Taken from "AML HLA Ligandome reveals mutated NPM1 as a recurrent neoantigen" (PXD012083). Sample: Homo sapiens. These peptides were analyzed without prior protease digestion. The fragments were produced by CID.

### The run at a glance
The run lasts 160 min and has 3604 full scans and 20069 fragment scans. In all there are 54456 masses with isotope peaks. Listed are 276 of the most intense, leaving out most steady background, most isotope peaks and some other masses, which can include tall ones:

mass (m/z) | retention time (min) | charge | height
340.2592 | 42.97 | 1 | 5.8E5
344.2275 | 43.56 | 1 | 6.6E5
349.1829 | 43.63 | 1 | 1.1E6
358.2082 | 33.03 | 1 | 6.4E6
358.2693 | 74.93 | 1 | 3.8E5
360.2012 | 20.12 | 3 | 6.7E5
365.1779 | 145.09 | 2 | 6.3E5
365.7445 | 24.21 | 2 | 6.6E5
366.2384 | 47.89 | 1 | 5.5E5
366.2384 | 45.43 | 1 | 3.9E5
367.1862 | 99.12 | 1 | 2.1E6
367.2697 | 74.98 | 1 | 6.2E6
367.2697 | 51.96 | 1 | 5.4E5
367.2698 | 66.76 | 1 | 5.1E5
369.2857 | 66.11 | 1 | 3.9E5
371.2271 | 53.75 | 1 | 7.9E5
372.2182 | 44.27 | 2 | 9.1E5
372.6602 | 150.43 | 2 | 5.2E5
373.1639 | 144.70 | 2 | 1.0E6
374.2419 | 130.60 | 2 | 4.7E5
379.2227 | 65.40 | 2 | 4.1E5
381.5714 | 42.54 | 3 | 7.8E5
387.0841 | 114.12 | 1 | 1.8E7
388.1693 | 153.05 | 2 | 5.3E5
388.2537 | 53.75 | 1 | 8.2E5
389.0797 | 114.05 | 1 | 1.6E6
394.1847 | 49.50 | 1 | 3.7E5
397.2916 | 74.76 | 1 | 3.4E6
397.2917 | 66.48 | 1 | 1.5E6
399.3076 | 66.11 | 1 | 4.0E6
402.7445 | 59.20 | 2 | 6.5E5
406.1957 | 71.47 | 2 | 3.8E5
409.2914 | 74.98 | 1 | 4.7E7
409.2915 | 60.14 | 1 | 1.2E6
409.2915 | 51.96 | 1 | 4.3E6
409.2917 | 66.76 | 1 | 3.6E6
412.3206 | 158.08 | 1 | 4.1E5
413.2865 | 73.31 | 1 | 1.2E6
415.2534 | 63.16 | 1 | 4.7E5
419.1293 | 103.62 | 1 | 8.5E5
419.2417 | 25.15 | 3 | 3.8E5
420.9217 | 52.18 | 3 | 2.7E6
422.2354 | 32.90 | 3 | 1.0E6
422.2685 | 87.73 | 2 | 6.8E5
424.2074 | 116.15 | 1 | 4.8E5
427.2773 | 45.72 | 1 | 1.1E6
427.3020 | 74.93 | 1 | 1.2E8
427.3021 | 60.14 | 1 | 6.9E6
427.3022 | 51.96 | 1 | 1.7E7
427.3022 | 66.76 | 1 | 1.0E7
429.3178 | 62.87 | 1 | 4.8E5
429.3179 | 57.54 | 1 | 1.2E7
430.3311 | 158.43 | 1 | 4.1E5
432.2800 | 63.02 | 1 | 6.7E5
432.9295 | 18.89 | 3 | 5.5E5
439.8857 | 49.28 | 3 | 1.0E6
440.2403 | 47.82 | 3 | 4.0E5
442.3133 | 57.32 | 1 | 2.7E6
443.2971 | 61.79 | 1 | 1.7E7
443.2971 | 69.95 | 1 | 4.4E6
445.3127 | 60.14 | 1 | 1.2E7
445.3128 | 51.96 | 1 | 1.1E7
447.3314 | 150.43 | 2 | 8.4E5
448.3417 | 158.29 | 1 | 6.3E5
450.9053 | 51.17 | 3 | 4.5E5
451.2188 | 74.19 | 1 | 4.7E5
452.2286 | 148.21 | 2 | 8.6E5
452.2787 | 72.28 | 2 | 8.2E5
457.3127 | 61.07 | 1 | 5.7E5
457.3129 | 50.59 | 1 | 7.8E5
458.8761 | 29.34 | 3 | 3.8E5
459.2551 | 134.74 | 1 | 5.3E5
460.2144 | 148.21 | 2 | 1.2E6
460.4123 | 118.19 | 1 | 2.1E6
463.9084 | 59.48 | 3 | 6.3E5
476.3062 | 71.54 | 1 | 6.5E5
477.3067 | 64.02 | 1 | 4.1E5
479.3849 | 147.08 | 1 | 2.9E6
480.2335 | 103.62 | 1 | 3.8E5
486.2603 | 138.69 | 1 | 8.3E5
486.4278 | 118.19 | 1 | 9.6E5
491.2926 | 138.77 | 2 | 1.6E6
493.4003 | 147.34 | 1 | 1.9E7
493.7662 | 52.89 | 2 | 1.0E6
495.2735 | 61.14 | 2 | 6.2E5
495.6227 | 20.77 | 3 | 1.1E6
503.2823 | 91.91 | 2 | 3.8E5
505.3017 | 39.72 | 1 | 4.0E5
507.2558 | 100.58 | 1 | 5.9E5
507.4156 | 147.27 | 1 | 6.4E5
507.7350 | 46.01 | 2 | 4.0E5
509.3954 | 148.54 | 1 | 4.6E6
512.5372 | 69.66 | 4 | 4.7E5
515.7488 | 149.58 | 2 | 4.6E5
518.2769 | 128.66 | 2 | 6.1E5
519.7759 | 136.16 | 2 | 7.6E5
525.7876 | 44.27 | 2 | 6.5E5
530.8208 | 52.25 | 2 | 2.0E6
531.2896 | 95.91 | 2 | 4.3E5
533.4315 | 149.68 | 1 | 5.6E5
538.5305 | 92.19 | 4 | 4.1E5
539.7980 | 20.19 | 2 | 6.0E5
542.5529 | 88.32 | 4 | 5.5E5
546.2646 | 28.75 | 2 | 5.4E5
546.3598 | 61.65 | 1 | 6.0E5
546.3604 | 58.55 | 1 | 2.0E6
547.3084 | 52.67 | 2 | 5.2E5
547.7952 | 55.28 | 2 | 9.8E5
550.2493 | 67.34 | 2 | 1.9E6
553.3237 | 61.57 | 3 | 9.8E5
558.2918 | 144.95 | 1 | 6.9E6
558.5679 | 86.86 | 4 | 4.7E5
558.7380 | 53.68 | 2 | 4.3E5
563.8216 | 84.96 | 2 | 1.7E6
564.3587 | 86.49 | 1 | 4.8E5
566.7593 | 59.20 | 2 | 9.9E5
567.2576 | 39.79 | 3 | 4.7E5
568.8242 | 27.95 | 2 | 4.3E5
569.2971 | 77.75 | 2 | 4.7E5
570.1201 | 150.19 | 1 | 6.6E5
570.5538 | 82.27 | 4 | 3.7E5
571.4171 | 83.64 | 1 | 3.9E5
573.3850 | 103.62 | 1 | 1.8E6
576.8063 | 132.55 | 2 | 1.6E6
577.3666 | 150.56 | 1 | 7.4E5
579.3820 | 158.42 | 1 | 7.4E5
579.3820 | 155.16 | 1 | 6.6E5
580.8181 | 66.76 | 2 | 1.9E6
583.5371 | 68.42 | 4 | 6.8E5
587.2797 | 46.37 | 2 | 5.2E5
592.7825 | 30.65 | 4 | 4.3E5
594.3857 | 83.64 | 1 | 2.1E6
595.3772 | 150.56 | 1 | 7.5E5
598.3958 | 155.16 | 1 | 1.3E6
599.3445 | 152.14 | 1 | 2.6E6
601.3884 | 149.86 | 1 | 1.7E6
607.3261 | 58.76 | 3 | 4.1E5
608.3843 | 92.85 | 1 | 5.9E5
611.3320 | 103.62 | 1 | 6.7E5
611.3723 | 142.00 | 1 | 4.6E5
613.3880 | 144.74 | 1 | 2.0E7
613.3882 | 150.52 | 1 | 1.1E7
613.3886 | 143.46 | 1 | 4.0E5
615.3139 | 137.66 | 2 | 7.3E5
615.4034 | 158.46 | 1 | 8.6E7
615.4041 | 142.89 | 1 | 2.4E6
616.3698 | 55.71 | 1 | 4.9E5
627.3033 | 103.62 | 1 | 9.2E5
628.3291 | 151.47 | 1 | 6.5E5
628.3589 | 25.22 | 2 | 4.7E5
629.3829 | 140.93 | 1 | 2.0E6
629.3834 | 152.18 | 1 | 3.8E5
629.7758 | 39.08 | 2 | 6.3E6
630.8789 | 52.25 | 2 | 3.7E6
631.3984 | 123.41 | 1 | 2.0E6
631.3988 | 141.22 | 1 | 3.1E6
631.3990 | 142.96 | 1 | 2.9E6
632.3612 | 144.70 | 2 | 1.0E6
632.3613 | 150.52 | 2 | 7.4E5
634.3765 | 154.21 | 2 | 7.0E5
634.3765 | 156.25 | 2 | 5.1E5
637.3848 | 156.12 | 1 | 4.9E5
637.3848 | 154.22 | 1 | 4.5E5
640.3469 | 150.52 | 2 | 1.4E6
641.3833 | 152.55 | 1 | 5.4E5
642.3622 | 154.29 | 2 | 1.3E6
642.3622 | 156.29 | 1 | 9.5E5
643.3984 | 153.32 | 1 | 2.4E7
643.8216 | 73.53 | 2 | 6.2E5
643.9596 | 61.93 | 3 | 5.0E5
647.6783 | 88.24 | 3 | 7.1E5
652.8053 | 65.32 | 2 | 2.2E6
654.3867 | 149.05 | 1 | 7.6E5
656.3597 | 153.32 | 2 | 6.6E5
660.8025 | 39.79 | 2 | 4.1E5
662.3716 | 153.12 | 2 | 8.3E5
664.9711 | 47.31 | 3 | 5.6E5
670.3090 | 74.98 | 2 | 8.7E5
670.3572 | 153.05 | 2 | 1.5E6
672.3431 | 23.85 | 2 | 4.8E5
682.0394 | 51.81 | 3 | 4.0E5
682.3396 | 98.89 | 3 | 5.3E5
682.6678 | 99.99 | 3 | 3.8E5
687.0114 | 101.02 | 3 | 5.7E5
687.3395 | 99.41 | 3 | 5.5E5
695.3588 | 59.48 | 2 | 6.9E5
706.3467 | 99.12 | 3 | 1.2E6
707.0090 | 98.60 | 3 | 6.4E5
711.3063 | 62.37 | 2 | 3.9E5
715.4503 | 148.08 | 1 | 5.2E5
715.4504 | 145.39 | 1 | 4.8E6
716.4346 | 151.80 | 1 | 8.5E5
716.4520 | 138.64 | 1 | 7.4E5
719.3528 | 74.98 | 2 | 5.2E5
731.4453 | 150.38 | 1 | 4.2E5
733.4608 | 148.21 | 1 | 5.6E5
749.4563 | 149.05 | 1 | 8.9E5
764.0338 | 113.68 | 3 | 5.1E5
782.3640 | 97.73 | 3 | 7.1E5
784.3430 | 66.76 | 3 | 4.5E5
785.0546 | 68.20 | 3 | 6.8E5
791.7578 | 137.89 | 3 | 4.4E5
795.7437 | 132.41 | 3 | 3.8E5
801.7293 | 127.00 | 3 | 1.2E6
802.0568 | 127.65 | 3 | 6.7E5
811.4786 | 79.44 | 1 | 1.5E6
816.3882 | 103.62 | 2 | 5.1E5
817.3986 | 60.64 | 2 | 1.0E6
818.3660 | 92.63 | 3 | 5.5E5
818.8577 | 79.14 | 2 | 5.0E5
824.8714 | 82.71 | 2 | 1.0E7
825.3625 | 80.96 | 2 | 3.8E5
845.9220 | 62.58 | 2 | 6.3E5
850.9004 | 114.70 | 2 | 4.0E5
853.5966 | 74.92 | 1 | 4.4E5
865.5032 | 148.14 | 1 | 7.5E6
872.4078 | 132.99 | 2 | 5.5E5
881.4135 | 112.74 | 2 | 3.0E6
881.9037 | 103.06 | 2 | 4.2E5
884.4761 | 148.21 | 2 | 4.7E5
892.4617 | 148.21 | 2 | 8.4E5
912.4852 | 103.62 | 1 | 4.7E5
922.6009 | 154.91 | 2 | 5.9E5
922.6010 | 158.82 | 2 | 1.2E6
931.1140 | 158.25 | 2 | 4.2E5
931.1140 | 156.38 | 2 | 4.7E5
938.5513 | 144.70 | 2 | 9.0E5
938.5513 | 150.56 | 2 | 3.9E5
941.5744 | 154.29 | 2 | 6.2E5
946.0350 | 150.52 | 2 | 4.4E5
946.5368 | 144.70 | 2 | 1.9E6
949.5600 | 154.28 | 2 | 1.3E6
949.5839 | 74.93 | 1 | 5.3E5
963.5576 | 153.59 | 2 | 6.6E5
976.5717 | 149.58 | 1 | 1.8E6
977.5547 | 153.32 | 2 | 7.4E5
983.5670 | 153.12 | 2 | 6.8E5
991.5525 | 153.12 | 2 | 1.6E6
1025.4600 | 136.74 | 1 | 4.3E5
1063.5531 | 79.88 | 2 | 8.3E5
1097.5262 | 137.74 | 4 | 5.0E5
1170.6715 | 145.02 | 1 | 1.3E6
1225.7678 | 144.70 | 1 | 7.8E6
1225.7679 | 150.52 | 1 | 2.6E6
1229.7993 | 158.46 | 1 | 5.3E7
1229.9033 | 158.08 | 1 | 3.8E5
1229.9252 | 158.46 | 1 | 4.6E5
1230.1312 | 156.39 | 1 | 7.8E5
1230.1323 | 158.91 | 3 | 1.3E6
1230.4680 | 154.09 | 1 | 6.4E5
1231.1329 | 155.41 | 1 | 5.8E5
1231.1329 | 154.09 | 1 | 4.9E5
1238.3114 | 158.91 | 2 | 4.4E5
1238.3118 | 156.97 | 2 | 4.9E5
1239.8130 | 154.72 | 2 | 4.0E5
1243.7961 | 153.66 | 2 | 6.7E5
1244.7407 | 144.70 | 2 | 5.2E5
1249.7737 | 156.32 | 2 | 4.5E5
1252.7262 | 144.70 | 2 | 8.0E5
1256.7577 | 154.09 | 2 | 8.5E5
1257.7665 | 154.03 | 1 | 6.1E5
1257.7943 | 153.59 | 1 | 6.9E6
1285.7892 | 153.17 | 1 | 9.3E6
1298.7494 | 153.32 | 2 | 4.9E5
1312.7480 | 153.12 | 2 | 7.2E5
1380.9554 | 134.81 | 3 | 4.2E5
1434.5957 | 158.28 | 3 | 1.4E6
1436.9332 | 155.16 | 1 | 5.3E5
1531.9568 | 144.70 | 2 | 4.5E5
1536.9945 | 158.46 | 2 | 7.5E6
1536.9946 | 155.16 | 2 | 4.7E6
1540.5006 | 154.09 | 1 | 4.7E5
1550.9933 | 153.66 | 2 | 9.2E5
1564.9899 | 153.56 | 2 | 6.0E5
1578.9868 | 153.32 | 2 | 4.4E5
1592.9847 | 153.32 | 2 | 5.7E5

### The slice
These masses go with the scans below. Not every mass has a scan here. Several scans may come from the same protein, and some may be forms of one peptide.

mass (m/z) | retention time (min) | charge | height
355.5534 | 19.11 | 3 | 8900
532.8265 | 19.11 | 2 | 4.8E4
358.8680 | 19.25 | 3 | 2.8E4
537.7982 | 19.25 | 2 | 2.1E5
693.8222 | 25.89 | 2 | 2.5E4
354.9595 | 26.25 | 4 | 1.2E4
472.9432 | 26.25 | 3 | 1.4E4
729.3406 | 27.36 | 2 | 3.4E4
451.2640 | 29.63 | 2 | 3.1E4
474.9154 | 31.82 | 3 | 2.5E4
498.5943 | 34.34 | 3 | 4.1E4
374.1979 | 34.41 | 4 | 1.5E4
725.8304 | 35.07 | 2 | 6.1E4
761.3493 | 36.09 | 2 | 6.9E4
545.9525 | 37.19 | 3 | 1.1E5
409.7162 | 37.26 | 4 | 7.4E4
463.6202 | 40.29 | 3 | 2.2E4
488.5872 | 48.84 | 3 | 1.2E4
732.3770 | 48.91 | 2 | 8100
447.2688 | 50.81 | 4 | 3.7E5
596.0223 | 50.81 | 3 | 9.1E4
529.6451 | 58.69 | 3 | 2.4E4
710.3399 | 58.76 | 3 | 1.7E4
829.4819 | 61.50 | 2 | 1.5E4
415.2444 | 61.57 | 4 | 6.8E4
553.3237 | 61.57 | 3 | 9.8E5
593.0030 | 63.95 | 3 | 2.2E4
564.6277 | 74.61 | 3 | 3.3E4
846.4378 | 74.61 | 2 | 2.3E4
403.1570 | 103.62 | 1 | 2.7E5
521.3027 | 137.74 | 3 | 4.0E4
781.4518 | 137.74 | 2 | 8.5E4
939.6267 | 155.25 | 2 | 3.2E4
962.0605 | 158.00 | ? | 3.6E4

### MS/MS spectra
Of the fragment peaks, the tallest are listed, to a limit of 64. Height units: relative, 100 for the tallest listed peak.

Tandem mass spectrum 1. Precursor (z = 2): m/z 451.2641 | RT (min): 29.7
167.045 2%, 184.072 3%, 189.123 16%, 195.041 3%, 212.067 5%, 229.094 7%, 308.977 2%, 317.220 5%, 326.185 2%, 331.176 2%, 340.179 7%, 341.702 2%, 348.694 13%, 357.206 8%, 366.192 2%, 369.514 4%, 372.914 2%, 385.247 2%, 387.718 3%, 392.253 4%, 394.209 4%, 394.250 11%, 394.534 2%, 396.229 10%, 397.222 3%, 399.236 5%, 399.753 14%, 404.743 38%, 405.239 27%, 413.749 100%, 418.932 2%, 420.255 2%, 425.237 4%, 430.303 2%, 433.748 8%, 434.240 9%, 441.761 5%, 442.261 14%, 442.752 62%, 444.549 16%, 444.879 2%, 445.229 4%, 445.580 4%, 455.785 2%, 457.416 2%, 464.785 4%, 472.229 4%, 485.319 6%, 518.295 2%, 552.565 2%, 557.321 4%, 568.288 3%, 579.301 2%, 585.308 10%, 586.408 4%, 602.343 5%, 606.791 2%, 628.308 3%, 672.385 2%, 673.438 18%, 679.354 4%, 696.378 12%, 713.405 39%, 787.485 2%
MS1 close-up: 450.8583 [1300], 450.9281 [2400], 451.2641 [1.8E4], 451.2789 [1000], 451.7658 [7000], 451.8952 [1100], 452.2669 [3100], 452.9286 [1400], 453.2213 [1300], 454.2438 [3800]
Likeliest peptide: NNSRIKLG - 98%
From: Histone H1.2 (H1-2, P16403) (or a close relative)
Peaks accounted for:
189.123 → y2
212.067 → b2-NH3
229.094 → b2
317.220 → y3
348.694 → b6-NH3(2+)
357.206 → b6(2+)
394.250 → y7(2+)
404.743 → b7-H2O(2+)
405.239 → b7-NH3(2+)
413.749 → b7(2+)
430.303 → y4
442.261 → precursor-H2O(2+)
442.752 → precursor-NH3(2+)
472.229 → b4
485.319 → SRIK internal
557.321 → a5
568.288 → b5-NH3
585.308 → b5
586.408 → y5
673.438 → y6
696.378 → b6-NH3
713.405 → b6
787.485 → y7

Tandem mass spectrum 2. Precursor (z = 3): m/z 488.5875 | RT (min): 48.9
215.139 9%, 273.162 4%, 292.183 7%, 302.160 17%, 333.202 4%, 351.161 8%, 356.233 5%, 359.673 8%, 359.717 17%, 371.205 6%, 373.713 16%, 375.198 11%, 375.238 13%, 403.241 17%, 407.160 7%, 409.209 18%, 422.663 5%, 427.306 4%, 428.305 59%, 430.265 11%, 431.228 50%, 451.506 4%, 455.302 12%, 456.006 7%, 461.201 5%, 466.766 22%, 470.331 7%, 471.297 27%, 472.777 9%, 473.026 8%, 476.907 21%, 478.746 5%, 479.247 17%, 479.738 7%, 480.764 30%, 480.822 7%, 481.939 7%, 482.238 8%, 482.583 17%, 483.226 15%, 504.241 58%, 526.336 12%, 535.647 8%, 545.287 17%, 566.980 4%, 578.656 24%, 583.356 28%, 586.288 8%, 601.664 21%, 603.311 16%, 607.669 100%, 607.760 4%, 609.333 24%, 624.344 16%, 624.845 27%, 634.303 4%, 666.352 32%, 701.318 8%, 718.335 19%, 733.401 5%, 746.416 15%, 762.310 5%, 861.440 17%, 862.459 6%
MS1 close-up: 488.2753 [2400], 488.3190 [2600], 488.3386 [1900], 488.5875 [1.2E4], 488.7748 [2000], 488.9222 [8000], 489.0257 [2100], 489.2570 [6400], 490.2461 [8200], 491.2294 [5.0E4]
Likeliest peptide: KALAAAGYDVEKNN - 99%
From: Histone H1.2 (H1-2, P16403) (or a close relative)
Peaks accounted for:
292.183 → b7(2+)
302.160 → y5(2+)
351.161 → y6-NH3(2+)
359.673 → y6(2+)
373.713 → b8(2+)
375.198 → y3
427.306 → a5
431.228 → b9(2+)
455.302 → b5
461.201 → y8-NH3(2+)
480.764 → b10(2+)
482.583 → precursor-H2O(3+)
504.241 → y4
526.336 → b6
545.287 → b11(2+)
583.356 → b7
586.288 → y5-NH3
603.311 → y5
609.333 → b12(2+)
666.352 → b13(2+)
701.318 → y6-NH3
718.335 → y6
746.416 → b8
861.440 → b9

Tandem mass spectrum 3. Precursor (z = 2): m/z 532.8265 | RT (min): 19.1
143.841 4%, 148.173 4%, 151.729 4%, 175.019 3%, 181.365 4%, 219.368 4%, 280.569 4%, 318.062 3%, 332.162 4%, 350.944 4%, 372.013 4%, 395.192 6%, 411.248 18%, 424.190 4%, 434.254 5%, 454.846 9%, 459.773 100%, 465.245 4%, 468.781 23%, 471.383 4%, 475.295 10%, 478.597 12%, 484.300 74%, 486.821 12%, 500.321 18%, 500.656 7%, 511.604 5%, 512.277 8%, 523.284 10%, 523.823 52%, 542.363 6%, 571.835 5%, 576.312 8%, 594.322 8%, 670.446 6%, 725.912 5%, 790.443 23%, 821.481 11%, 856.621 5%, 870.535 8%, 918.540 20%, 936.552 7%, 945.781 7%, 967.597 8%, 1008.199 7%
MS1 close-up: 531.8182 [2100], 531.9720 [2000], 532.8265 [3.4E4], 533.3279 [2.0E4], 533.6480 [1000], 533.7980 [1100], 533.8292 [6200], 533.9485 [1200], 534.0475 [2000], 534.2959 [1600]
Likeliest peptide: PPAEKAPVKK - 99%
From: Histone H1.2 (H1-2, P16403)
Peaks accounted for:
395.192 → b4
459.773 → b9(2+)
475.295 → y9-H2O(2+)
484.300 → y9(2+)
523.284 → b5
523.823 → precursor-H2O(2+)
542.363 → y5
576.312 → b6-H2O
594.322 → b6
790.443 → b8
870.535 → y8
918.540 → b9
967.597 → y9

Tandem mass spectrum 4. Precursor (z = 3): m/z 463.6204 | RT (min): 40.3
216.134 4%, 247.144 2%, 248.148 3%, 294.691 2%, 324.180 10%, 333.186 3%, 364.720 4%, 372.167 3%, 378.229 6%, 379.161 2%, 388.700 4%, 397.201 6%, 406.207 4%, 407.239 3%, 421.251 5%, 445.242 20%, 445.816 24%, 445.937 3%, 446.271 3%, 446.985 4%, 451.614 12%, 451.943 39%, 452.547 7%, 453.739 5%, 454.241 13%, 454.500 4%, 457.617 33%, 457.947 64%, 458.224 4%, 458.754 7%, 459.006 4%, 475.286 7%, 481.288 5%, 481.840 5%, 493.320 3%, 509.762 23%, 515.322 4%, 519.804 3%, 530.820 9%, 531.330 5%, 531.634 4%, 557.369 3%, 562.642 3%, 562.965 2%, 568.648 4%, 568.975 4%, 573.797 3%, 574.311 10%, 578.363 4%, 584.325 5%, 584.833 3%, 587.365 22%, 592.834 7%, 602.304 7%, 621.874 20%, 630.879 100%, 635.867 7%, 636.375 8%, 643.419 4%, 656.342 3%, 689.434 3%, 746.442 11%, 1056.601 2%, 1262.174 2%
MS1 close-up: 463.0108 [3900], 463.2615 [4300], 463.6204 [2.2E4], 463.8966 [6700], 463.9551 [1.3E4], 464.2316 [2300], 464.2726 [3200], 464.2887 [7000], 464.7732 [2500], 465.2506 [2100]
Likeliest peptide: KSLVSKGTLVQTK - 99%
From: Histone H1.2 (H1-2, P16403) (or a close relative)
Peaks accounted for:
216.134 → b2
294.691 → y5(2+)
364.720 → y7-H2O(2+)
457.617 → precursor-H2O(3+)
457.947 → precursor-NH3(3+)
475.286 → y4
481.288 → y9(2+)
515.322 → b5
530.820 → y10(2+)
578.363 → y11-H2O(2+)
587.365 → y11(2+)
621.874 → b12(2+)
630.879 → y12(2+)
643.419 → b6
746.442 → y7

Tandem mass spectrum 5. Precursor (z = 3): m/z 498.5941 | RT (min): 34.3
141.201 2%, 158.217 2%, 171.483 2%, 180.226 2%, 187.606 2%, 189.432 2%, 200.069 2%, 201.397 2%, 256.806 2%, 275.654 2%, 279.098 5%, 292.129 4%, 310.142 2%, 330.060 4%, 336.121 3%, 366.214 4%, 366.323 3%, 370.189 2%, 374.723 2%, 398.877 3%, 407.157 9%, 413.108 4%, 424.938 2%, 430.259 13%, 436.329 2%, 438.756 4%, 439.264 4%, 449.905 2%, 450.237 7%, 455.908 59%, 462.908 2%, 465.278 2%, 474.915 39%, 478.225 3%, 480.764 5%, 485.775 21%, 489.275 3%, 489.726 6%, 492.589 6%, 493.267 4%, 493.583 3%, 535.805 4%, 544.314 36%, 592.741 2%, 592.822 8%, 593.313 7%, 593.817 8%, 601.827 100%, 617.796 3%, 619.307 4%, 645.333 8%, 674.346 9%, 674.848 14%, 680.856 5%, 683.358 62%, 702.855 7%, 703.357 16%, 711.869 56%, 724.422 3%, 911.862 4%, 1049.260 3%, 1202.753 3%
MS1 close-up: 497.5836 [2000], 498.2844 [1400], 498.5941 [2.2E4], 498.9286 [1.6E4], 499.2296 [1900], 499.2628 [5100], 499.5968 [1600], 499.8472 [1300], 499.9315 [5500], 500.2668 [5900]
Likeliest peptide: AGYDVEKNNSRIK - 99%
From: Histone H1.2 (H1-2, P16403) (or a close relative)
Peaks accounted for:
279.098 → YD internal
292.129 → b3
336.121 → GYD internal
366.214 → y6(2+)
407.157 → b4
430.259 → y7(2+)
455.908 → y11(3+)
474.915 → y12(3+)
485.775 → y8-H2O(2+)
492.589 → precursor-H2O(3+)
535.805 → y9-NH3(2+)
544.314 → y9(2+)
592.822 → y10-H2O(2+)
593.313 → y10-NH3(2+)
593.817 → y10-NH3(2+) iso1
601.827 → y10(2+)
617.796 → b11(2+)
674.346 → b12(2+)
674.848 → y11-NH3(2+)
683.358 → y11(2+)
702.855 → y12-H2O(2+)
703.357 → y12-NH3(2+)
711.869 → y12(2+)

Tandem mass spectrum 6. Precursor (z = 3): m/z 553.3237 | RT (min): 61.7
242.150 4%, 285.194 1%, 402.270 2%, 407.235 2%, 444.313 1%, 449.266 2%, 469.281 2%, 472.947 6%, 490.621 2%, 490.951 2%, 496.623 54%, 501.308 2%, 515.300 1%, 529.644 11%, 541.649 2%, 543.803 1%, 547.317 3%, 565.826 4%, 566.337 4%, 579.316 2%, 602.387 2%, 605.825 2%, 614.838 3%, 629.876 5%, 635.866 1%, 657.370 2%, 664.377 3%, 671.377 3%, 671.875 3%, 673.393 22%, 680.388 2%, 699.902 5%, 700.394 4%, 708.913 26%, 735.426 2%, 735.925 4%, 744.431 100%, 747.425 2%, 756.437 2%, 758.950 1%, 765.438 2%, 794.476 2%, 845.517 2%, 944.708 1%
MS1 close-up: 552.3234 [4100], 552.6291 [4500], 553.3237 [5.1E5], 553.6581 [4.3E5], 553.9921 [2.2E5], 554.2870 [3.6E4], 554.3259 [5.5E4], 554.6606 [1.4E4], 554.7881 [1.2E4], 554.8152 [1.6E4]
Likeliest peptide: AVAASKERSGVSLAALK - 99%
From: Histone H1.2 (H1-2, P16403) (or a close relative)
Peaks accounted for:
242.150 → b3
402.270 → y4
407.235 → b8(2+)
472.947 → y14(3+)
496.623 → y15(3+)
501.308 → y10(2+)
529.644 → y16(3+)
547.317 → precursor-H2O(3+)
565.826 → y11(2+)
602.387 → y6
629.876 → y12(2+)
664.377 → b14(2+)
673.393 → y13(2+)
699.902 → b15(2+)
700.394 → y14-NH3(2+)
708.913 → y14(2+)
735.426 → y15-H2O(2+)
735.925 → y15-NH3(2+)
744.431 → y15(2+)
747.425 → b16-H2O(2+)
756.437 → b16(2+)
845.517 → y9

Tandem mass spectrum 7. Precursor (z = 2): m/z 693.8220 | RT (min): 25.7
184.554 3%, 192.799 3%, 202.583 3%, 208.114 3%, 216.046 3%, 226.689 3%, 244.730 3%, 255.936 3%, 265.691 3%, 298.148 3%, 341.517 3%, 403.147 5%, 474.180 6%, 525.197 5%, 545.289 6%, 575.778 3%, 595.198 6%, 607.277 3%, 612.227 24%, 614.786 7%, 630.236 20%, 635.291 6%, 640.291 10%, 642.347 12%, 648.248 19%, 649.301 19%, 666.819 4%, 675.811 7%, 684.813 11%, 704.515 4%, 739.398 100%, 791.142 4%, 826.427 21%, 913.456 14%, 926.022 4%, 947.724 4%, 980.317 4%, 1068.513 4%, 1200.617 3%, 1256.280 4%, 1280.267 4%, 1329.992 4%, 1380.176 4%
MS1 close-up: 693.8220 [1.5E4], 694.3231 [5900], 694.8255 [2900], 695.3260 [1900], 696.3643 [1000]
Likeliest peptide: TGEDASSPPPKTEA - 99%
From: Synaptic vesicle membrane protein VAT-1 homolog (VAT1, Q99536)
Peaks accounted for:
403.147 → b4
474.180 → b5
545.289 → y5
575.778 → b12-H2O(2+)
614.786 → y12(2+)
630.236 → b7-H2O
640.291 → b13-H2O(2+)
642.347 → y6
648.248 → b7
649.301 → b13(2+)
684.813 → precursor-H2O(2+)
739.398 → y7
826.427 → y8
913.456 → y9

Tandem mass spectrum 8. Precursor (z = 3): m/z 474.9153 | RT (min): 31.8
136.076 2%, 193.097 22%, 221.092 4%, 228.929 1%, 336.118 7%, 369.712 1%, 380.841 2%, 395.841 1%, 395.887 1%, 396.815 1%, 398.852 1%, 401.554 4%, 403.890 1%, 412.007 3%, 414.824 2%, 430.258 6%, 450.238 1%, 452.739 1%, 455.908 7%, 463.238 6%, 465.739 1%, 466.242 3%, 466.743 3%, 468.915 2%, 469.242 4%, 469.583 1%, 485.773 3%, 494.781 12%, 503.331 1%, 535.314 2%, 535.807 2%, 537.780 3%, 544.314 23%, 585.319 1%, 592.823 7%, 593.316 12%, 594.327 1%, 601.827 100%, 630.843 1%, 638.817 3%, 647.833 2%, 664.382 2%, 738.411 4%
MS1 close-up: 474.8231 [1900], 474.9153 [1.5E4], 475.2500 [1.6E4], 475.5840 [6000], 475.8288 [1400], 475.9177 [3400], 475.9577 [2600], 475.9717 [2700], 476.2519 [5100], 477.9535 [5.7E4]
Against scan 5, this peptide measures about 71.04 Da lighter. Recurring here: scan 5's y7(2+), y9(2+), y10(2+) and y11(3+). Shifted by that mass, divided by the ion's charge: scan 5's b3 to 221.092 (b2 here), b4 to 336.118 (b3 here), b12(2+) to 638.817 (b11(2+) here).
Likeliest peptide: GYDVEKNNSRIK - 99%
From: Histone H1.2 (H1-2, P16403) (or a close relative)
Peaks accounted for:
136.076 → immonium Y
193.097 → a2
221.092 → b2
336.118 → b3
401.554 → y10(3+)
430.258 → y7(2+)
455.908 → y11(3+)
468.915 → precursor-H2O(3+)
469.242 → precursor-NH3(3+)
485.773 → y8-H2O(2+)
494.781 → y8(2+)
503.331 → y4
535.314 → y9-H2O(2+)
544.314 → y9(2+)
592.823 → y10-H2O(2+)
593.316 → y10-NH3(2+)
601.827 → y10(2+)
638.817 → b11(2+)

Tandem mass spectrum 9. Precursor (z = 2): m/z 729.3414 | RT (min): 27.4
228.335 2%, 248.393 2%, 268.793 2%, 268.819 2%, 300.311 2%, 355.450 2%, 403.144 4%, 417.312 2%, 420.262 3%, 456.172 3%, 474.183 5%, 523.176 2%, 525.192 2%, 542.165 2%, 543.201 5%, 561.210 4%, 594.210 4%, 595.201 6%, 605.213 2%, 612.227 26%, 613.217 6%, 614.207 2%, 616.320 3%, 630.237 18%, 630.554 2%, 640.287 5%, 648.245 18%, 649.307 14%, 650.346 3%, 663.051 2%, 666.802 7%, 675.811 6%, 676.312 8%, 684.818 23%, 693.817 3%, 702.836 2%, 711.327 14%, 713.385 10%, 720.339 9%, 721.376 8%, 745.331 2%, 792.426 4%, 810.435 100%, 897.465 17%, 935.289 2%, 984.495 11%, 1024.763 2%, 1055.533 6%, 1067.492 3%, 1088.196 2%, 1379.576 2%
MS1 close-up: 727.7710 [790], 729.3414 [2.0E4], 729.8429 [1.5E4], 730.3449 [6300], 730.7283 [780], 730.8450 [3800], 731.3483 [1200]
Relative to scan 7, the neutral mass is about 71.04 Da heavier. The peaks in common include scan 7's b4, b5, b7 and b13(2+). Moved by the same mass: that scan's y5 to 616.320 (y6 here), y6 to 713.385 (y7 here), y7 to 810.435 (y8 here), y8 to 897.465 (y9 here), y9 to 984.495 (y10 here).
Likeliest peptide: TGEDASSPPPKTEAA - 99%
From: Synaptic vesicle membrane protein VAT-1 homolog (VAT1, Q99536)
Peaks accounted for:
403.144 → b4
420.262 → PPPK internal
456.172 → b5-H2O
474.183 → b5
543.201 → b6-H2O
561.210 → b6
616.320 → y6
630.237 → b7-H2O
640.287 → b13-H2O(2+)
648.245 → b7
649.307 → b13(2+)
650.346 → PPPKTE internal
675.811 → b14-H2O(2+)
676.312 → b14-NH3(2+)
684.818 → b14(2+)
713.385 → y7
720.339 → precursor-H2O(2+)
792.426 → y8-H2O
810.435 → y8
897.465 → y9
984.495 → y10
1055.533 → y11
1067.492 → b11

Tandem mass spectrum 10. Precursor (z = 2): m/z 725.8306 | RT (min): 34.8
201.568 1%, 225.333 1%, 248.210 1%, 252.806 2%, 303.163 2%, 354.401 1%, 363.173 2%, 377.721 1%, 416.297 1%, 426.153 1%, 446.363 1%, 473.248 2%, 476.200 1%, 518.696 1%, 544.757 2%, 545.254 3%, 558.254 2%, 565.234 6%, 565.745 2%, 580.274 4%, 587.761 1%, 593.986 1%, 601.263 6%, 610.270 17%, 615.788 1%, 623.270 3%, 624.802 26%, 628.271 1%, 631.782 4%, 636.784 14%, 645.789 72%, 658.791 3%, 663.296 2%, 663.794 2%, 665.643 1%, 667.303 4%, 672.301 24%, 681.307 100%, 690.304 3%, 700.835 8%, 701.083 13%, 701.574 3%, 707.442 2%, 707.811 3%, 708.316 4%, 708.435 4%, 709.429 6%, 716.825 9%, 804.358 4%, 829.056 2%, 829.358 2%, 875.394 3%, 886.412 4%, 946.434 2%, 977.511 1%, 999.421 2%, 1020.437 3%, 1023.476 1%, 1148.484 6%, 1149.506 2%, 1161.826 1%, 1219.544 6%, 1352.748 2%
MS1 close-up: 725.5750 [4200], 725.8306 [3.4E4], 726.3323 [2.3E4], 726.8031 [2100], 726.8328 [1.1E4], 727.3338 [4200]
Likeliest peptide: SDPQHPAASEGAAAAA - 99%
From: Synaptic vesicle membrane protein VAT-1 homolog (VAT1, Q99536)
Peaks accounted for:
303.163 → y4
565.234 → b5
565.745 → b12-H2O(2+)
601.263 → b13-H2O(2+)
610.270 → b13(2+)
615.788 → y14-H2O(2+)
624.802 → y14(2+)
636.784 → b14-H2O(2+)
645.789 → b14(2+)
672.301 → b15-H2O(2+)
681.307 → b15(2+)
716.825 → precursor-H2O(2+)
804.358 → b8
886.412 → y11
1020.437 → b10
1023.476 → y12
1148.484 → b12
1219.544 → b13

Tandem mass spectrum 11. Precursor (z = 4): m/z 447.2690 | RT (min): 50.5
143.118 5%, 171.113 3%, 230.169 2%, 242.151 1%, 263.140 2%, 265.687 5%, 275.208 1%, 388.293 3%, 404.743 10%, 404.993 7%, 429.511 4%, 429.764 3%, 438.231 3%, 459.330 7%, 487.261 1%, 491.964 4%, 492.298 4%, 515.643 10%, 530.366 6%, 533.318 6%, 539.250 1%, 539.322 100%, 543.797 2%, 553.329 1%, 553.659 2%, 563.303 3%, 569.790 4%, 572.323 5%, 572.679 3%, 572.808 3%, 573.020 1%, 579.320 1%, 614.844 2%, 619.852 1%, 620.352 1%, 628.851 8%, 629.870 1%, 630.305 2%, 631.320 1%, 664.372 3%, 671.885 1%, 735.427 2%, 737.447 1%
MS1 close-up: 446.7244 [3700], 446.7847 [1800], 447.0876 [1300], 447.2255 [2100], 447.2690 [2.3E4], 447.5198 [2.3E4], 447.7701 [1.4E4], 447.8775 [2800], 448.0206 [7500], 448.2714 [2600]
Against scan 6, this peptide measures about 128.10 Da heavier. Recurring here: scan 6's b3 and b14(2+). Shifted by that mass, divided by the ion's charge: that scan's y4 to 530.366 (y5 here), y13(2+) to 737.447 (y14(2+) here), y14(3+) to 515.643 (y15(3+) here), y15(3+) to 539.322 (y16(3+) here).
Likeliest peptide: AVAASKERSGVSLAALKK - 90%
From: Histone H1.2 (H1-2, P16403) (or a close relative)
Peaks accounted for:
143.118 → a2
171.113 → b2
230.169 → y4(2+)
242.151 → b3
265.687 → y5(2+)
275.208 → y2
388.293 → y3
404.743 → y16(4+)
404.993 → y16(4+) iso1
429.511 → y17(4+)
429.764 → y17(4+) iso1
459.330 → y4
491.964 → y14(3+)
492.298 → y14(3+) iso1
515.643 → y15(3+)
530.366 → y5
539.322 → y16(3+)
563.303 → b12-H2O(2+)
619.852 → b13-H2O(2+)
620.352 → b13-H2O(2+) iso1
628.851 → b13(2+)
664.372 → b14(2+)
737.447 → y14(2+)

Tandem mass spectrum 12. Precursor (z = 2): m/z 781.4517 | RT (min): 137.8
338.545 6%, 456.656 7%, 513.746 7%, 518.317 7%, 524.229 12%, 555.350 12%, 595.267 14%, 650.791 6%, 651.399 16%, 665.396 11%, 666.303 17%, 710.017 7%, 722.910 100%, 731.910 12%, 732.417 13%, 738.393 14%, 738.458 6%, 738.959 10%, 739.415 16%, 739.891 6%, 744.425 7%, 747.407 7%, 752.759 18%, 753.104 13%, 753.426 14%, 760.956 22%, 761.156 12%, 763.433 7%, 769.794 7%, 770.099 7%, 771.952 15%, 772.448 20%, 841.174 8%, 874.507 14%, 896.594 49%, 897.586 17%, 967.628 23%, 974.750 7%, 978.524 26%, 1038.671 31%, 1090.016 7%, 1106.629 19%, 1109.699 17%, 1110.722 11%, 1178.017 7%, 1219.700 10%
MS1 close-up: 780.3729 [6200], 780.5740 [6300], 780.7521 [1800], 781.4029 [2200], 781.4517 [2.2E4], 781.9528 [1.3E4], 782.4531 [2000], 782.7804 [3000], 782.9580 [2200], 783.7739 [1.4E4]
Likeliest peptide: SLAALKKALAAAGYDV - 99%
From: Histone H1.2 (H1-2, P16403) (or a close relative)
Peaks accounted for:
524.229 → y5
555.350 → b12(2+)
595.267 → y6
665.396 → b14(2+)
666.303 → y7
722.910 → b15(2+)
772.448 → precursor-H2O(2+)
896.594 → b9
967.628 → b10
978.524 → y10
1038.671 → b11
1106.629 → y11
1109.699 → b12
1219.700 → y12

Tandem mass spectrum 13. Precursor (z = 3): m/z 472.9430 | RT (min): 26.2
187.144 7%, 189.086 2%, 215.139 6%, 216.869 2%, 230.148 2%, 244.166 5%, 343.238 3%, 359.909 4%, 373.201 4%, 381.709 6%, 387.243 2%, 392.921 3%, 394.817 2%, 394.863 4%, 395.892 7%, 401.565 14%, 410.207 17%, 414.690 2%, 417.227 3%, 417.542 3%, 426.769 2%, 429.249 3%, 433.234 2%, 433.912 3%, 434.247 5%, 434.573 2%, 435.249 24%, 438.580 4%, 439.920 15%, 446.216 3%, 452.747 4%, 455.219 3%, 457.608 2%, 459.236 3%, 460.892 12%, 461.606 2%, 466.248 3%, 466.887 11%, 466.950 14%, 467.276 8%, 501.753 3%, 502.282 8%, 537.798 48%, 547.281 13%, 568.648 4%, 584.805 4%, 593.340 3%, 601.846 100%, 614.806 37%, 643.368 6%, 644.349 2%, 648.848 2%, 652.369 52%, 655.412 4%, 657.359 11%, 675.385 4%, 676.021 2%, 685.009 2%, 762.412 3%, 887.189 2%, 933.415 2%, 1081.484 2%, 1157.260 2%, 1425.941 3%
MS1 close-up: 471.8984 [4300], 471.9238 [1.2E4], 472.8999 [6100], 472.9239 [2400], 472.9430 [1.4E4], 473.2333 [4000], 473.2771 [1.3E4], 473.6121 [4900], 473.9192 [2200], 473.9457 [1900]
Likeliest peptide: ITKAVAASKERSGV - 99%
From: Histone H1.2 (H1-2, P16403) (or a close relative)
Peaks accounted for:
187.144 → a2
215.139 → b2
230.148 → TK internal
343.238 → b3
373.201 → y7-NH3(2+)
381.709 → y7(2+)
401.565 → y12(3+)
417.227 → y8(2+)
426.769 → b9-H2O(2+)
435.249 → y13(3+)
452.747 → y9(2+)
502.282 → y10(2+)
537.798 → y11(2+)
547.281 → y5
593.340 → y12-NH3(2+)
601.846 → y12(2+)
643.368 → y13-H2O(2+)
652.369 → y13(2+)
655.412 → b7
675.385 → y6
762.412 → y7

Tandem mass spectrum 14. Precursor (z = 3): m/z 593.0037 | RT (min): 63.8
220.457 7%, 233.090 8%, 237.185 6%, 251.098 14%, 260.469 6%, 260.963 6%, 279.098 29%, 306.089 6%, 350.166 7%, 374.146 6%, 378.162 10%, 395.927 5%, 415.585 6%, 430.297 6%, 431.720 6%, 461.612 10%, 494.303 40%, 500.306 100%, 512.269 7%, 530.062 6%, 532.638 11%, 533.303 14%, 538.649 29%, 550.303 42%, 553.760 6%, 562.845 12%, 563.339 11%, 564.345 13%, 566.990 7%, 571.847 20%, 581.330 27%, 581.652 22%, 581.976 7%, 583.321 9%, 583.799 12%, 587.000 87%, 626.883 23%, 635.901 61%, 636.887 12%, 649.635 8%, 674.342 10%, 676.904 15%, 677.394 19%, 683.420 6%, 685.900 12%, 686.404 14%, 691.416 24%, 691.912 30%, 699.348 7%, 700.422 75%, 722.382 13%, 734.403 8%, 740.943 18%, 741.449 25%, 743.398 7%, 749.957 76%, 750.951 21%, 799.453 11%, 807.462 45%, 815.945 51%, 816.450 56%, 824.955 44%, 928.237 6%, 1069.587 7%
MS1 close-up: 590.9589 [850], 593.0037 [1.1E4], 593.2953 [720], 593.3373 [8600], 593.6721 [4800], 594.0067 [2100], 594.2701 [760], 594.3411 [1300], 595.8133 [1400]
Likeliest peptide: YDVEKNNSRIKLGLK - 50% or YDVEKNNSRIKLGIK - 50%
I/L variants: identical fragment masses.
From: Histone H1.2 (H1-2, P16403) (or a close relative)
Peaks accounted for (first sequence):
251.098 → a2
279.098 → b2
350.166 → a3
378.162 → b3
430.297 → y4
553.760 → b9(2+)
562.845 → y10-H2O(2+)
563.339 → y10-NH3(2+)
571.847 → y10(2+)
587.000 → precursor-H2O(3+)
626.883 → y11-H2O(2+)
635.901 → y11(2+)
674.342 → b11(2+)
691.416 → y12-H2O(2+)
691.912 → y12-NH3(2+)
700.422 → y12(2+)
722.382 → b12-NH3(2+)
740.943 → y13-H2O(2+)
741.449 → y13-NH3(2+)
749.957 → y13(2+)
807.462 → y14(2+)
815.945 → b14(2+)
816.450 → b14(2+) iso1

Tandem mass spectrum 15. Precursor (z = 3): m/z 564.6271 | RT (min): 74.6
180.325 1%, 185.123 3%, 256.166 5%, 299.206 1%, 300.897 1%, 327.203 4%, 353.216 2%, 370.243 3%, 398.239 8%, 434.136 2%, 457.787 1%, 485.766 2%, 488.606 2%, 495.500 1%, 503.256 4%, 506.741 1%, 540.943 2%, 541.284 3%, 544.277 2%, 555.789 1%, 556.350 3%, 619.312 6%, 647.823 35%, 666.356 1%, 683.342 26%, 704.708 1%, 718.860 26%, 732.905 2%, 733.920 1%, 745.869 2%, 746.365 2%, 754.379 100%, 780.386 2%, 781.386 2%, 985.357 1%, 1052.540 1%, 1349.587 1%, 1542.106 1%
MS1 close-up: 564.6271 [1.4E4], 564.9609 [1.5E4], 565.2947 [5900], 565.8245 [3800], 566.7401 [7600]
Likeliest peptide: ALAAAGYDVEKNNSRI - 90%
From: Histone H1.2 (H1-2, P16403) (or a close relative)
Peaks accounted for:
256.166 → b3
299.206 → a4
327.203 → b4
370.243 → a5
398.239 → b5
503.256 → y14(3+)
619.312 → y10(2+)
647.823 → y11(2+)
683.342 → y12(2+)
718.860 → y13(2+)
745.869 → y14-NH3(2+)
746.365 → y14-NH3(2+) iso1
754.379 → y14(2+)

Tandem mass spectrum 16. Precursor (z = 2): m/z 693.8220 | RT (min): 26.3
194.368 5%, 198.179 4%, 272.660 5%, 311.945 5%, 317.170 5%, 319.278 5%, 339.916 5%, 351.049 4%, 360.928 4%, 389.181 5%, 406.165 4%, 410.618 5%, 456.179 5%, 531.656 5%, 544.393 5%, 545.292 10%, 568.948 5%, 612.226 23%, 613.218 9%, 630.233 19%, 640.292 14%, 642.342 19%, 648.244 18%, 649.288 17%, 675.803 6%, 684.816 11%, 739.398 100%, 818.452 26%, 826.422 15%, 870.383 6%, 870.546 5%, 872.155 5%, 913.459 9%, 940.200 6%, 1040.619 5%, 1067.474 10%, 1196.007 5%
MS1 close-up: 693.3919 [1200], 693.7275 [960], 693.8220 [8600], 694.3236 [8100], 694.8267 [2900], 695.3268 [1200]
Same precursor as scan 7. The peaks in common include that scan's b7, b13(2+), y5, y6, y7, y8 and y9.
Likeliest peptide: TGEDASSPPPKTEA - 90%
From: Synaptic vesicle membrane protein VAT-1 homolog (VAT1, Q99536)
Peaks accounted for:
456.179 → b5-H2O
545.292 → y5
630.233 → b7-H2O
640.292 → b13-H2O(2+)
642.342 → y6
648.244 → b7
649.288 → b13(2+)
684.816 → precursor-H2O(2+)
739.398 → y7
826.422 → y8
913.459 → y9

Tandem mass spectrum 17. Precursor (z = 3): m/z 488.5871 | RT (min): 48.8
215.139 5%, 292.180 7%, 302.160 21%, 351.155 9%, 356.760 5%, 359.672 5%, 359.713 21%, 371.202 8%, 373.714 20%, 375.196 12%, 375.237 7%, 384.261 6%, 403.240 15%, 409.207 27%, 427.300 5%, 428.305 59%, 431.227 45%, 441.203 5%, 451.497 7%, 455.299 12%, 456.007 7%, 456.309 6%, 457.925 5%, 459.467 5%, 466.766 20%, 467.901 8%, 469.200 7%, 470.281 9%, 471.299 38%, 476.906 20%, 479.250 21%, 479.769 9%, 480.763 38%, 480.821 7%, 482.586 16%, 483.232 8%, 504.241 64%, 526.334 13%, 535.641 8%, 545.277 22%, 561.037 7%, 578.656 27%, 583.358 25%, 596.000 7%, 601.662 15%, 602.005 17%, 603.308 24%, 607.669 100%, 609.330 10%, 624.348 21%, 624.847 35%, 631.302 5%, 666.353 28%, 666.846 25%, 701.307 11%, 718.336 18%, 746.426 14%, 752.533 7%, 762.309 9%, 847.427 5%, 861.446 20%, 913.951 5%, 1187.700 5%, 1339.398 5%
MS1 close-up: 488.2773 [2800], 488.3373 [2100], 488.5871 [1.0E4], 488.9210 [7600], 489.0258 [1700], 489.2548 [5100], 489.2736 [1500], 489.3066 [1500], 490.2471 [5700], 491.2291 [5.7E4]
The same precursor as scan 2 and at about the same time. Shared peaks include scan 2's b12(2+), b13(2+), y3, y4, y5, y5(2+), y6 and y6(2+).
Likeliest peptide: KALAAAGYDVEKNN - 99%
From: Histone H1.2 (H1-2, P16403) (or a close relative)
Peaks accounted for:
292.180 → b7(2+)
302.160 → y5(2+)
351.155 → y6-NH3(2+)
359.672 → y6(2+)
373.714 → b8(2+)
375.196 → y3
384.261 → b4
427.300 → a5
431.227 → b9(2+)
441.203 → y7(2+)
455.299 → b5
480.763 → b10(2+)
482.586 → precursor-H2O(3+)
504.241 → y4
526.334 → b6
545.277 → b11(2+)
583.358 → b7
603.308 → y5
609.330 → b12(2+)
666.353 → b13(2+)
701.307 → y6-NH3
718.336 → y6
746.426 → b8
861.446 → b9

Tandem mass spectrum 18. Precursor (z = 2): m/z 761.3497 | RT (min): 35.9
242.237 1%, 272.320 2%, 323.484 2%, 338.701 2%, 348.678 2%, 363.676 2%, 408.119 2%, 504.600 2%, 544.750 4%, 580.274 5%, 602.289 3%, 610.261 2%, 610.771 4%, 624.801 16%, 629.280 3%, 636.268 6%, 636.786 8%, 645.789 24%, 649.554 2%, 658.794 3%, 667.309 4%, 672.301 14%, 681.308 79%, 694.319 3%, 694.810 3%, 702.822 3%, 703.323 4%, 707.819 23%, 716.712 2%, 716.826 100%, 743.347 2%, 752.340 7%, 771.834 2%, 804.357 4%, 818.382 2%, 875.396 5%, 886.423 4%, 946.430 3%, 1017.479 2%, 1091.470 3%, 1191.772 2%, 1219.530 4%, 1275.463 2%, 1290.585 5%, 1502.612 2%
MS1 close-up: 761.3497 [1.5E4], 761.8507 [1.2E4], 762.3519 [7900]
Compared with scan 10, the neutral mass is about 71.04 Da heavier. Shared peaks include scan 10's y11 and y14(2+). Moved by the same mass: scan 10's b5 to 636.268 (b6 here), b8 to 875.396 (b9 here), b10 to 1091.470 (b11 here), b12 to 1219.530 (b13 here), b13 to 1290.585 (b14 here).
Likeliest peptide: ASDPQHPAASEGAAAAA - 99%
From: Synaptic vesicle membrane protein VAT-1 homolog (VAT1, Q99536)
Peaks accounted for:
610.261 → b13(2+)
624.801 → y14(2+)
629.280 → y8-H2O
636.268 → b6
636.786 → b14-H2O(2+)
645.789 → b14(2+)
672.301 → b15-H2O(2+)
681.308 → b15(2+)
707.819 → b16-H2O(2+)
716.826 → b16(2+)
752.340 → precursor-H2O(2+)
804.357 → b8
875.396 → b9
886.423 → y11
1091.470 → b11
1219.530 → b13
1290.585 → b14

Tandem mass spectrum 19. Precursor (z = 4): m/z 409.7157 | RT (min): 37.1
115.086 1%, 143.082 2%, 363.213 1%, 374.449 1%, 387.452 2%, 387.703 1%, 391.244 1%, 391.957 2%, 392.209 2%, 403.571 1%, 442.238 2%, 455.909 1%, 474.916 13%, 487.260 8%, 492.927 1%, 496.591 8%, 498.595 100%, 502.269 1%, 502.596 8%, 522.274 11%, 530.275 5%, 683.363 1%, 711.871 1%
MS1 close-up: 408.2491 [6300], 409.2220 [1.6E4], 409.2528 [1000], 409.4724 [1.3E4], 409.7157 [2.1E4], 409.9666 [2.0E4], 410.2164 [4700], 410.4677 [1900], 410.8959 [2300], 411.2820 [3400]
Compared with scan 5, the neutral mass is about 142.07 Da heavier. The peaks in common include that scan's y11(2+), y11(3+), y12(2+) and y12(3+).
Likeliest peptide: AAAGYDVEKNNSRIK - 90%
From: Histone H1.2 (H1-2, P16403) (or a close relative)
Peaks accounted for:
115.086 → a2
143.082 → b2
363.213 → y9(3+)
391.957 → y14(4+)
392.209 → y14(4+) iso1
455.909 → y11(3+)
474.916 → y12(3+)
498.595 → y13(3+)
522.274 → y14(3+)
683.363 → y11(2+)
711.871 → y12(2+)

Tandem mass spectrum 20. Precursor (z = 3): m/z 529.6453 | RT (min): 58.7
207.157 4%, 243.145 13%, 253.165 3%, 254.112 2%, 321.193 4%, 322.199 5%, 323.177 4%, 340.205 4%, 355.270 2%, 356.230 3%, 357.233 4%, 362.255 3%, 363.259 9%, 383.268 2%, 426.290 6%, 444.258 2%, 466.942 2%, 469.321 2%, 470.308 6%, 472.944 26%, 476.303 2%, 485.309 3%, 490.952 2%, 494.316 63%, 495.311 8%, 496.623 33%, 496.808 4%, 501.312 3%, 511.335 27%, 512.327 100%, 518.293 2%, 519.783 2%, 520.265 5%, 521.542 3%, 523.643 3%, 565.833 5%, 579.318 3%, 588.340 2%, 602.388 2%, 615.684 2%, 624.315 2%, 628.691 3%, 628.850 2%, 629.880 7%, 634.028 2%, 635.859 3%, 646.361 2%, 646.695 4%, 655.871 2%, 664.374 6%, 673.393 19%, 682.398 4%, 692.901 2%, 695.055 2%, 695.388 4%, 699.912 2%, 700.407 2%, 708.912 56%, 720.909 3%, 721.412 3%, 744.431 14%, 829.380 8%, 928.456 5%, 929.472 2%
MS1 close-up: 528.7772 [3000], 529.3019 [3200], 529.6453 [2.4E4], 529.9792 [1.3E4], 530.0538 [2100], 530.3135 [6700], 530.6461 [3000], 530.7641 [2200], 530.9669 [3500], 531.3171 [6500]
Relative to scan 6, the neutral mass is about 71.04 Da lighter. Shared peaks include scan 6's y10(2+), y11(2+), y12(2+), y13(2+), y14(2+), y14(3+), y15(2+) and y15(3+). Shifted by that mass, divided by the ion's charge: that scan's b14(2+) to 628.850 (b13(2+) here), b15(2+) to 664.374 (b14(2+) here), b16(2+) to 720.909 (b15(2+) here).
Likeliest peptide: VAASKERSGVSLAALK - 99%
From: Histone H1.2 (H1-2, P16403) (or a close relative)
Peaks accounted for:
472.944 → y14(3+)
496.623 → y15(3+)
501.312 → y10(2+)
523.643 → precursor-H2O(3+)
565.833 → y11(2+)
602.388 → y6
628.850 → b13(2+)
629.880 → y12(2+)
664.374 → b14(2+)
673.393 → y13(2+)
699.912 → y14-H2O(2+)
700.407 → y14-NH3(2+)
708.912 → y14(2+)
720.909 → b15(2+)
721.412 → b15(2+) iso1
744.431 → y15(2+)

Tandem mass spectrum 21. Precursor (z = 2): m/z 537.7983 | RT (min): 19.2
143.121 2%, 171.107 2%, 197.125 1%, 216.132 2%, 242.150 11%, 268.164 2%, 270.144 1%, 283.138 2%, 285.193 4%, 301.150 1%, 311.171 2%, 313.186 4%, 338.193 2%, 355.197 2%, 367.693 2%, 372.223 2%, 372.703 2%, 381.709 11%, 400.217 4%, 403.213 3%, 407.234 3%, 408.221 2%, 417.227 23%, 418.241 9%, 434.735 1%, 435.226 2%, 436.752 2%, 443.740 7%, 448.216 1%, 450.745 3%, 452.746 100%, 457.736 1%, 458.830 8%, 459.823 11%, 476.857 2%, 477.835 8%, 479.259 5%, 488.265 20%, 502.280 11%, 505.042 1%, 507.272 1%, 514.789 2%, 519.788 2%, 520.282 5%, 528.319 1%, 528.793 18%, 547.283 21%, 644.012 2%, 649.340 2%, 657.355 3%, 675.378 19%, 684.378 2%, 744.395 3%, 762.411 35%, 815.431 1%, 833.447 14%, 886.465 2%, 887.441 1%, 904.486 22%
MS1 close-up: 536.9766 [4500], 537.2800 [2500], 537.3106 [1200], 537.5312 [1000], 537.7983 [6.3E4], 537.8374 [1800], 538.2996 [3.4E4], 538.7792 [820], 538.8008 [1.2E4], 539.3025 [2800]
Against scan 13, the neutral mass is about 342.23 Da lighter. The peaks in common include scan 13's y5, y6, y7, y7(2+), y8(2+), y9(2+) and y10(2+). Shifted by that mass: that scan's b7 to 313.186 (b4 here).
Likeliest peptide: AVAASKERSGV - 99%
From: Histone H1.2 (H1-2, P16403) (or a close relative)
Peaks accounted for:
242.150 → b3
285.193 → a4
313.186 → b4
338.193 → y6(2+)
372.223 → a5
372.703 → y7-H2O(2+)
381.709 → y7(2+)
400.217 → b5
407.234 → b8(2+)
408.221 → y8-H2O(2+)
417.227 → y8(2+)
418.241 → y4
443.740 → y9-H2O(2+)
450.745 → b9(2+)
452.746 → y9(2+)
479.259 → b10(2+)
502.280 → y10(2+)
528.319 → b6
528.793 → precursor-H2O(2+)
547.283 → y5
657.355 → b7
675.378 → y6
744.395 → y7-H2O
762.411 → y7
815.431 → y8-H2O
833.447 → y8
886.465 → y9-H2O
904.486 → y9

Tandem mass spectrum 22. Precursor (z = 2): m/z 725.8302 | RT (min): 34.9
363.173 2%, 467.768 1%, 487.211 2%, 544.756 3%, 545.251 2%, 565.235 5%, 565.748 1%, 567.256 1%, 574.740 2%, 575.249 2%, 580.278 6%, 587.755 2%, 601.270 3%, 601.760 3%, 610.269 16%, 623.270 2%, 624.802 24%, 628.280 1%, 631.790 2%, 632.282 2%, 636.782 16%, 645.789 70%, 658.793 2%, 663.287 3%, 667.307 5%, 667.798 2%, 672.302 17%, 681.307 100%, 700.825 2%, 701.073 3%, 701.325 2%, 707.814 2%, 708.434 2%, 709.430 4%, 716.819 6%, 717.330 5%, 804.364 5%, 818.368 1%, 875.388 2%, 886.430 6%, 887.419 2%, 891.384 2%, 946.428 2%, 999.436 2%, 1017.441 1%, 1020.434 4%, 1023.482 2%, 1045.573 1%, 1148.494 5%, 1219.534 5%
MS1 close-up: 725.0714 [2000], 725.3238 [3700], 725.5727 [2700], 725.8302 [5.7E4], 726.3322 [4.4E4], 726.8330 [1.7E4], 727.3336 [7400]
Same precursor as scan 10 and at about the same time. Shared peaks include scan 10's b12, b13, b13(2+), b14(2+), b15(2+), y11, y12 and y14(2+).
Likeliest peptide: SDPQHPAASEGAAAAA - 99%
From: Synaptic vesicle membrane protein VAT-1 homolog (VAT1, Q99536)
Peaks accounted for:
565.235 → b5
565.748 → b12-H2O(2+)
601.270 → b13-H2O(2+)
601.760 → b13-NH3(2+)
610.269 → b13(2+)
624.802 → y14(2+)
636.782 → b14-H2O(2+)
645.789 → b14(2+)
672.302 → b15-H2O(2+)
681.307 → b15(2+)
716.819 → precursor-H2O(2+)
804.364 → b8
886.430 → y11
891.384 → b9
1020.434 → b10
1023.482 → y12
1148.494 → b12
1219.534 → b13

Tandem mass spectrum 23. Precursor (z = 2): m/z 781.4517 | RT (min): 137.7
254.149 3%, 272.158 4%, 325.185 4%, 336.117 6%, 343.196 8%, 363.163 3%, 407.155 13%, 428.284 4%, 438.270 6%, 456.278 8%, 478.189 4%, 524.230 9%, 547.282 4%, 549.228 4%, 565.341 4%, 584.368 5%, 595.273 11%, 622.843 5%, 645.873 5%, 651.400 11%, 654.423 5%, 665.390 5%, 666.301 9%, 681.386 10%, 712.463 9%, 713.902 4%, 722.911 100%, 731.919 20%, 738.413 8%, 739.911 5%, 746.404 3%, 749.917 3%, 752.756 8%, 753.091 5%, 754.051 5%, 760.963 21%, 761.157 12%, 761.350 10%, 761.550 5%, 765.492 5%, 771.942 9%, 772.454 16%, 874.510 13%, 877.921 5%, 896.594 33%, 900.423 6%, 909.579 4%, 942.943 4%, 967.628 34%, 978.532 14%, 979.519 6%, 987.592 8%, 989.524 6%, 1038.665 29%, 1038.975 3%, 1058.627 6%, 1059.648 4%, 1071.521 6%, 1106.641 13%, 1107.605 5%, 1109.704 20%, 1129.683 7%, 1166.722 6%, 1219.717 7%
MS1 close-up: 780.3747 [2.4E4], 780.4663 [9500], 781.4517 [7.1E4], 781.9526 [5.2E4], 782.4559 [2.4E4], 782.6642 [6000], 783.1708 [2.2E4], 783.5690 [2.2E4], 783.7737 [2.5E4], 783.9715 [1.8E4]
The same precursor as scan 12 and at about the same time. Shared peaks include that scan's b14(2+), b15(2+), y5, y6, y7, y10, y11 and y12.
Likeliest peptide: SLAALKKALAAAGYDV - 99%
From: Histone H1.2 (H1-2, P16403) (or a close relative)
Peaks accounted for:
254.149 → b3-H2O
272.158 → b3
325.185 → b4-H2O
336.117 → GYD internal
343.196 → b4
363.163 → AAGY internal
407.155 → AGYD internal
428.284 → a5
438.270 → b5-H2O
456.278 → b5
524.230 → y5
584.368 → b6
595.273 → y6
645.873 → y13(2+)
665.390 → b14(2+)
666.301 → y7
681.386 → y14(2+)
712.463 → b7
713.902 → b15-H2O(2+)
722.911 → b15(2+)
765.492 → b8-H2O
772.454 → precursor-H2O(2+)
896.594 → b9
967.628 → b10
978.532 → y10
1038.665 → b11
1106.641 → y11
1109.704 → b12
1166.722 → b13
1219.717 → y12

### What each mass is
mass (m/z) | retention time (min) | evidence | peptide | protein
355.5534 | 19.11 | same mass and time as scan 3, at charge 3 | PPAEKAPVKK | H1-2
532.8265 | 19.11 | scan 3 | PPAEKAPVKK | H1-2
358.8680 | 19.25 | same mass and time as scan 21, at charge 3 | AVAASKERSGV | H1-2 (or a close relative)
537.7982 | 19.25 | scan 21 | AVAASKERSGV | H1-2 (or a close relative)
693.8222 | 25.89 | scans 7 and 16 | TGEDASSPPPKTEA | VAT1
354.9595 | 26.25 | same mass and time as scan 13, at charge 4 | ITKAVAASKERSGV | H1-2 (or a close relative)
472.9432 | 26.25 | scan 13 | ITKAVAASKERSGV | H1-2 (or a close relative)
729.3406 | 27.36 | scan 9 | TGEDASSPPPKTEAA | VAT1
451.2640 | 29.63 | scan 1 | NNSRIKLG | H1-2 (or a close relative)
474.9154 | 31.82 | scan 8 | GYDVEKNNSRIK | H1-2 (or a close relative)
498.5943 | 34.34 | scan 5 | AGYDVEKNNSRIK | H1-2 (or a close relative)
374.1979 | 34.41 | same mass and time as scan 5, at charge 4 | AGYDVEKNNSRIK | H1-2 (or a close relative)
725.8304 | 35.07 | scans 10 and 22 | SDPQHPAASEGAAAAA | VAT1
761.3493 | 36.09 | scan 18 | ASDPQHPAASEGAAAAA | VAT1
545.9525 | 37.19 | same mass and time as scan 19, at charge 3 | AAAGYDVEKNNSRIK | H1-2 (or a close relative)
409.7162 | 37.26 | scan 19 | AAAGYDVEKNNSRIK | H1-2 (or a close relative)
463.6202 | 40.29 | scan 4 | KSLVSKGTLVQTK | H1-2 (or a close relative)
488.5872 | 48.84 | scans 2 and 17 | KALAAAGYDVEKNN | H1-2 (or a close relative)
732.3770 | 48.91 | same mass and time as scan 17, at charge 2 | KALAAAGYDVEKNN | H1-2 (or a close relative)
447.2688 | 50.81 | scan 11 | AVAASKERSGVSLAALKK | H1-2 (or a close relative)
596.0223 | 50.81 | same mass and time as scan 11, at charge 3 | AVAASKERSGVSLAALKK | H1-2 (or a close relative)
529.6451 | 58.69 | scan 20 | VAASKERSGVSLAALK | H1-2 (or a close relative)
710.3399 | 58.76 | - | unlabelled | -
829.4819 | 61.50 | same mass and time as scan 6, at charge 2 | AVAASKERSGVSLAALK | H1-2 (or a close relative)
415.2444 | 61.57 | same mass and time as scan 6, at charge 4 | AVAASKERSGVSLAALK | H1-2 (or a close relative)
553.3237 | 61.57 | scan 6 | AVAASKERSGVSLAALK | H1-2 (or a close relative)
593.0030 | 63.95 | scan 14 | YDVEKNNSRIKLGLK (I or L uncertain) | H1-2 (or a close relative)
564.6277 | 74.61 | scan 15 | ALAAAGYDVEKNNSRI | H1-2 (or a close relative)
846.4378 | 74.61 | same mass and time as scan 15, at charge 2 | ALAAAGYDVEKNNSRI | H1-2 (or a close relative)
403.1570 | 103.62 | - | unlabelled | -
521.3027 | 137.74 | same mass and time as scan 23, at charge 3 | SLAALKKALAAAGYDV | H1-2 (or a close relative)
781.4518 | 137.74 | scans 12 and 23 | SLAALKKALAAAGYDV | H1-2 (or a close relative)
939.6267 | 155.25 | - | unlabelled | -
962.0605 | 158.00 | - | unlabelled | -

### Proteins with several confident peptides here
- Scans 1, 2, 3, 4, 5, 6, 8, 11, 12, 13, 14, 15, 17, 19, 20, 21 and 23: 15 peptides of Histone H1.2 (H1-2, P16403). These scans cover residues 13-22 and 44-97 of its 213 residues. 14 of the peptides could also come from a close relative.
- Scans 7, 9, 10, 16, 18 and 22: 4 peptides of Synaptic vesicle membrane protein VAT-1 homolog (VAT1, Q99536). These scans cover residues 12-42 of its 393 residues.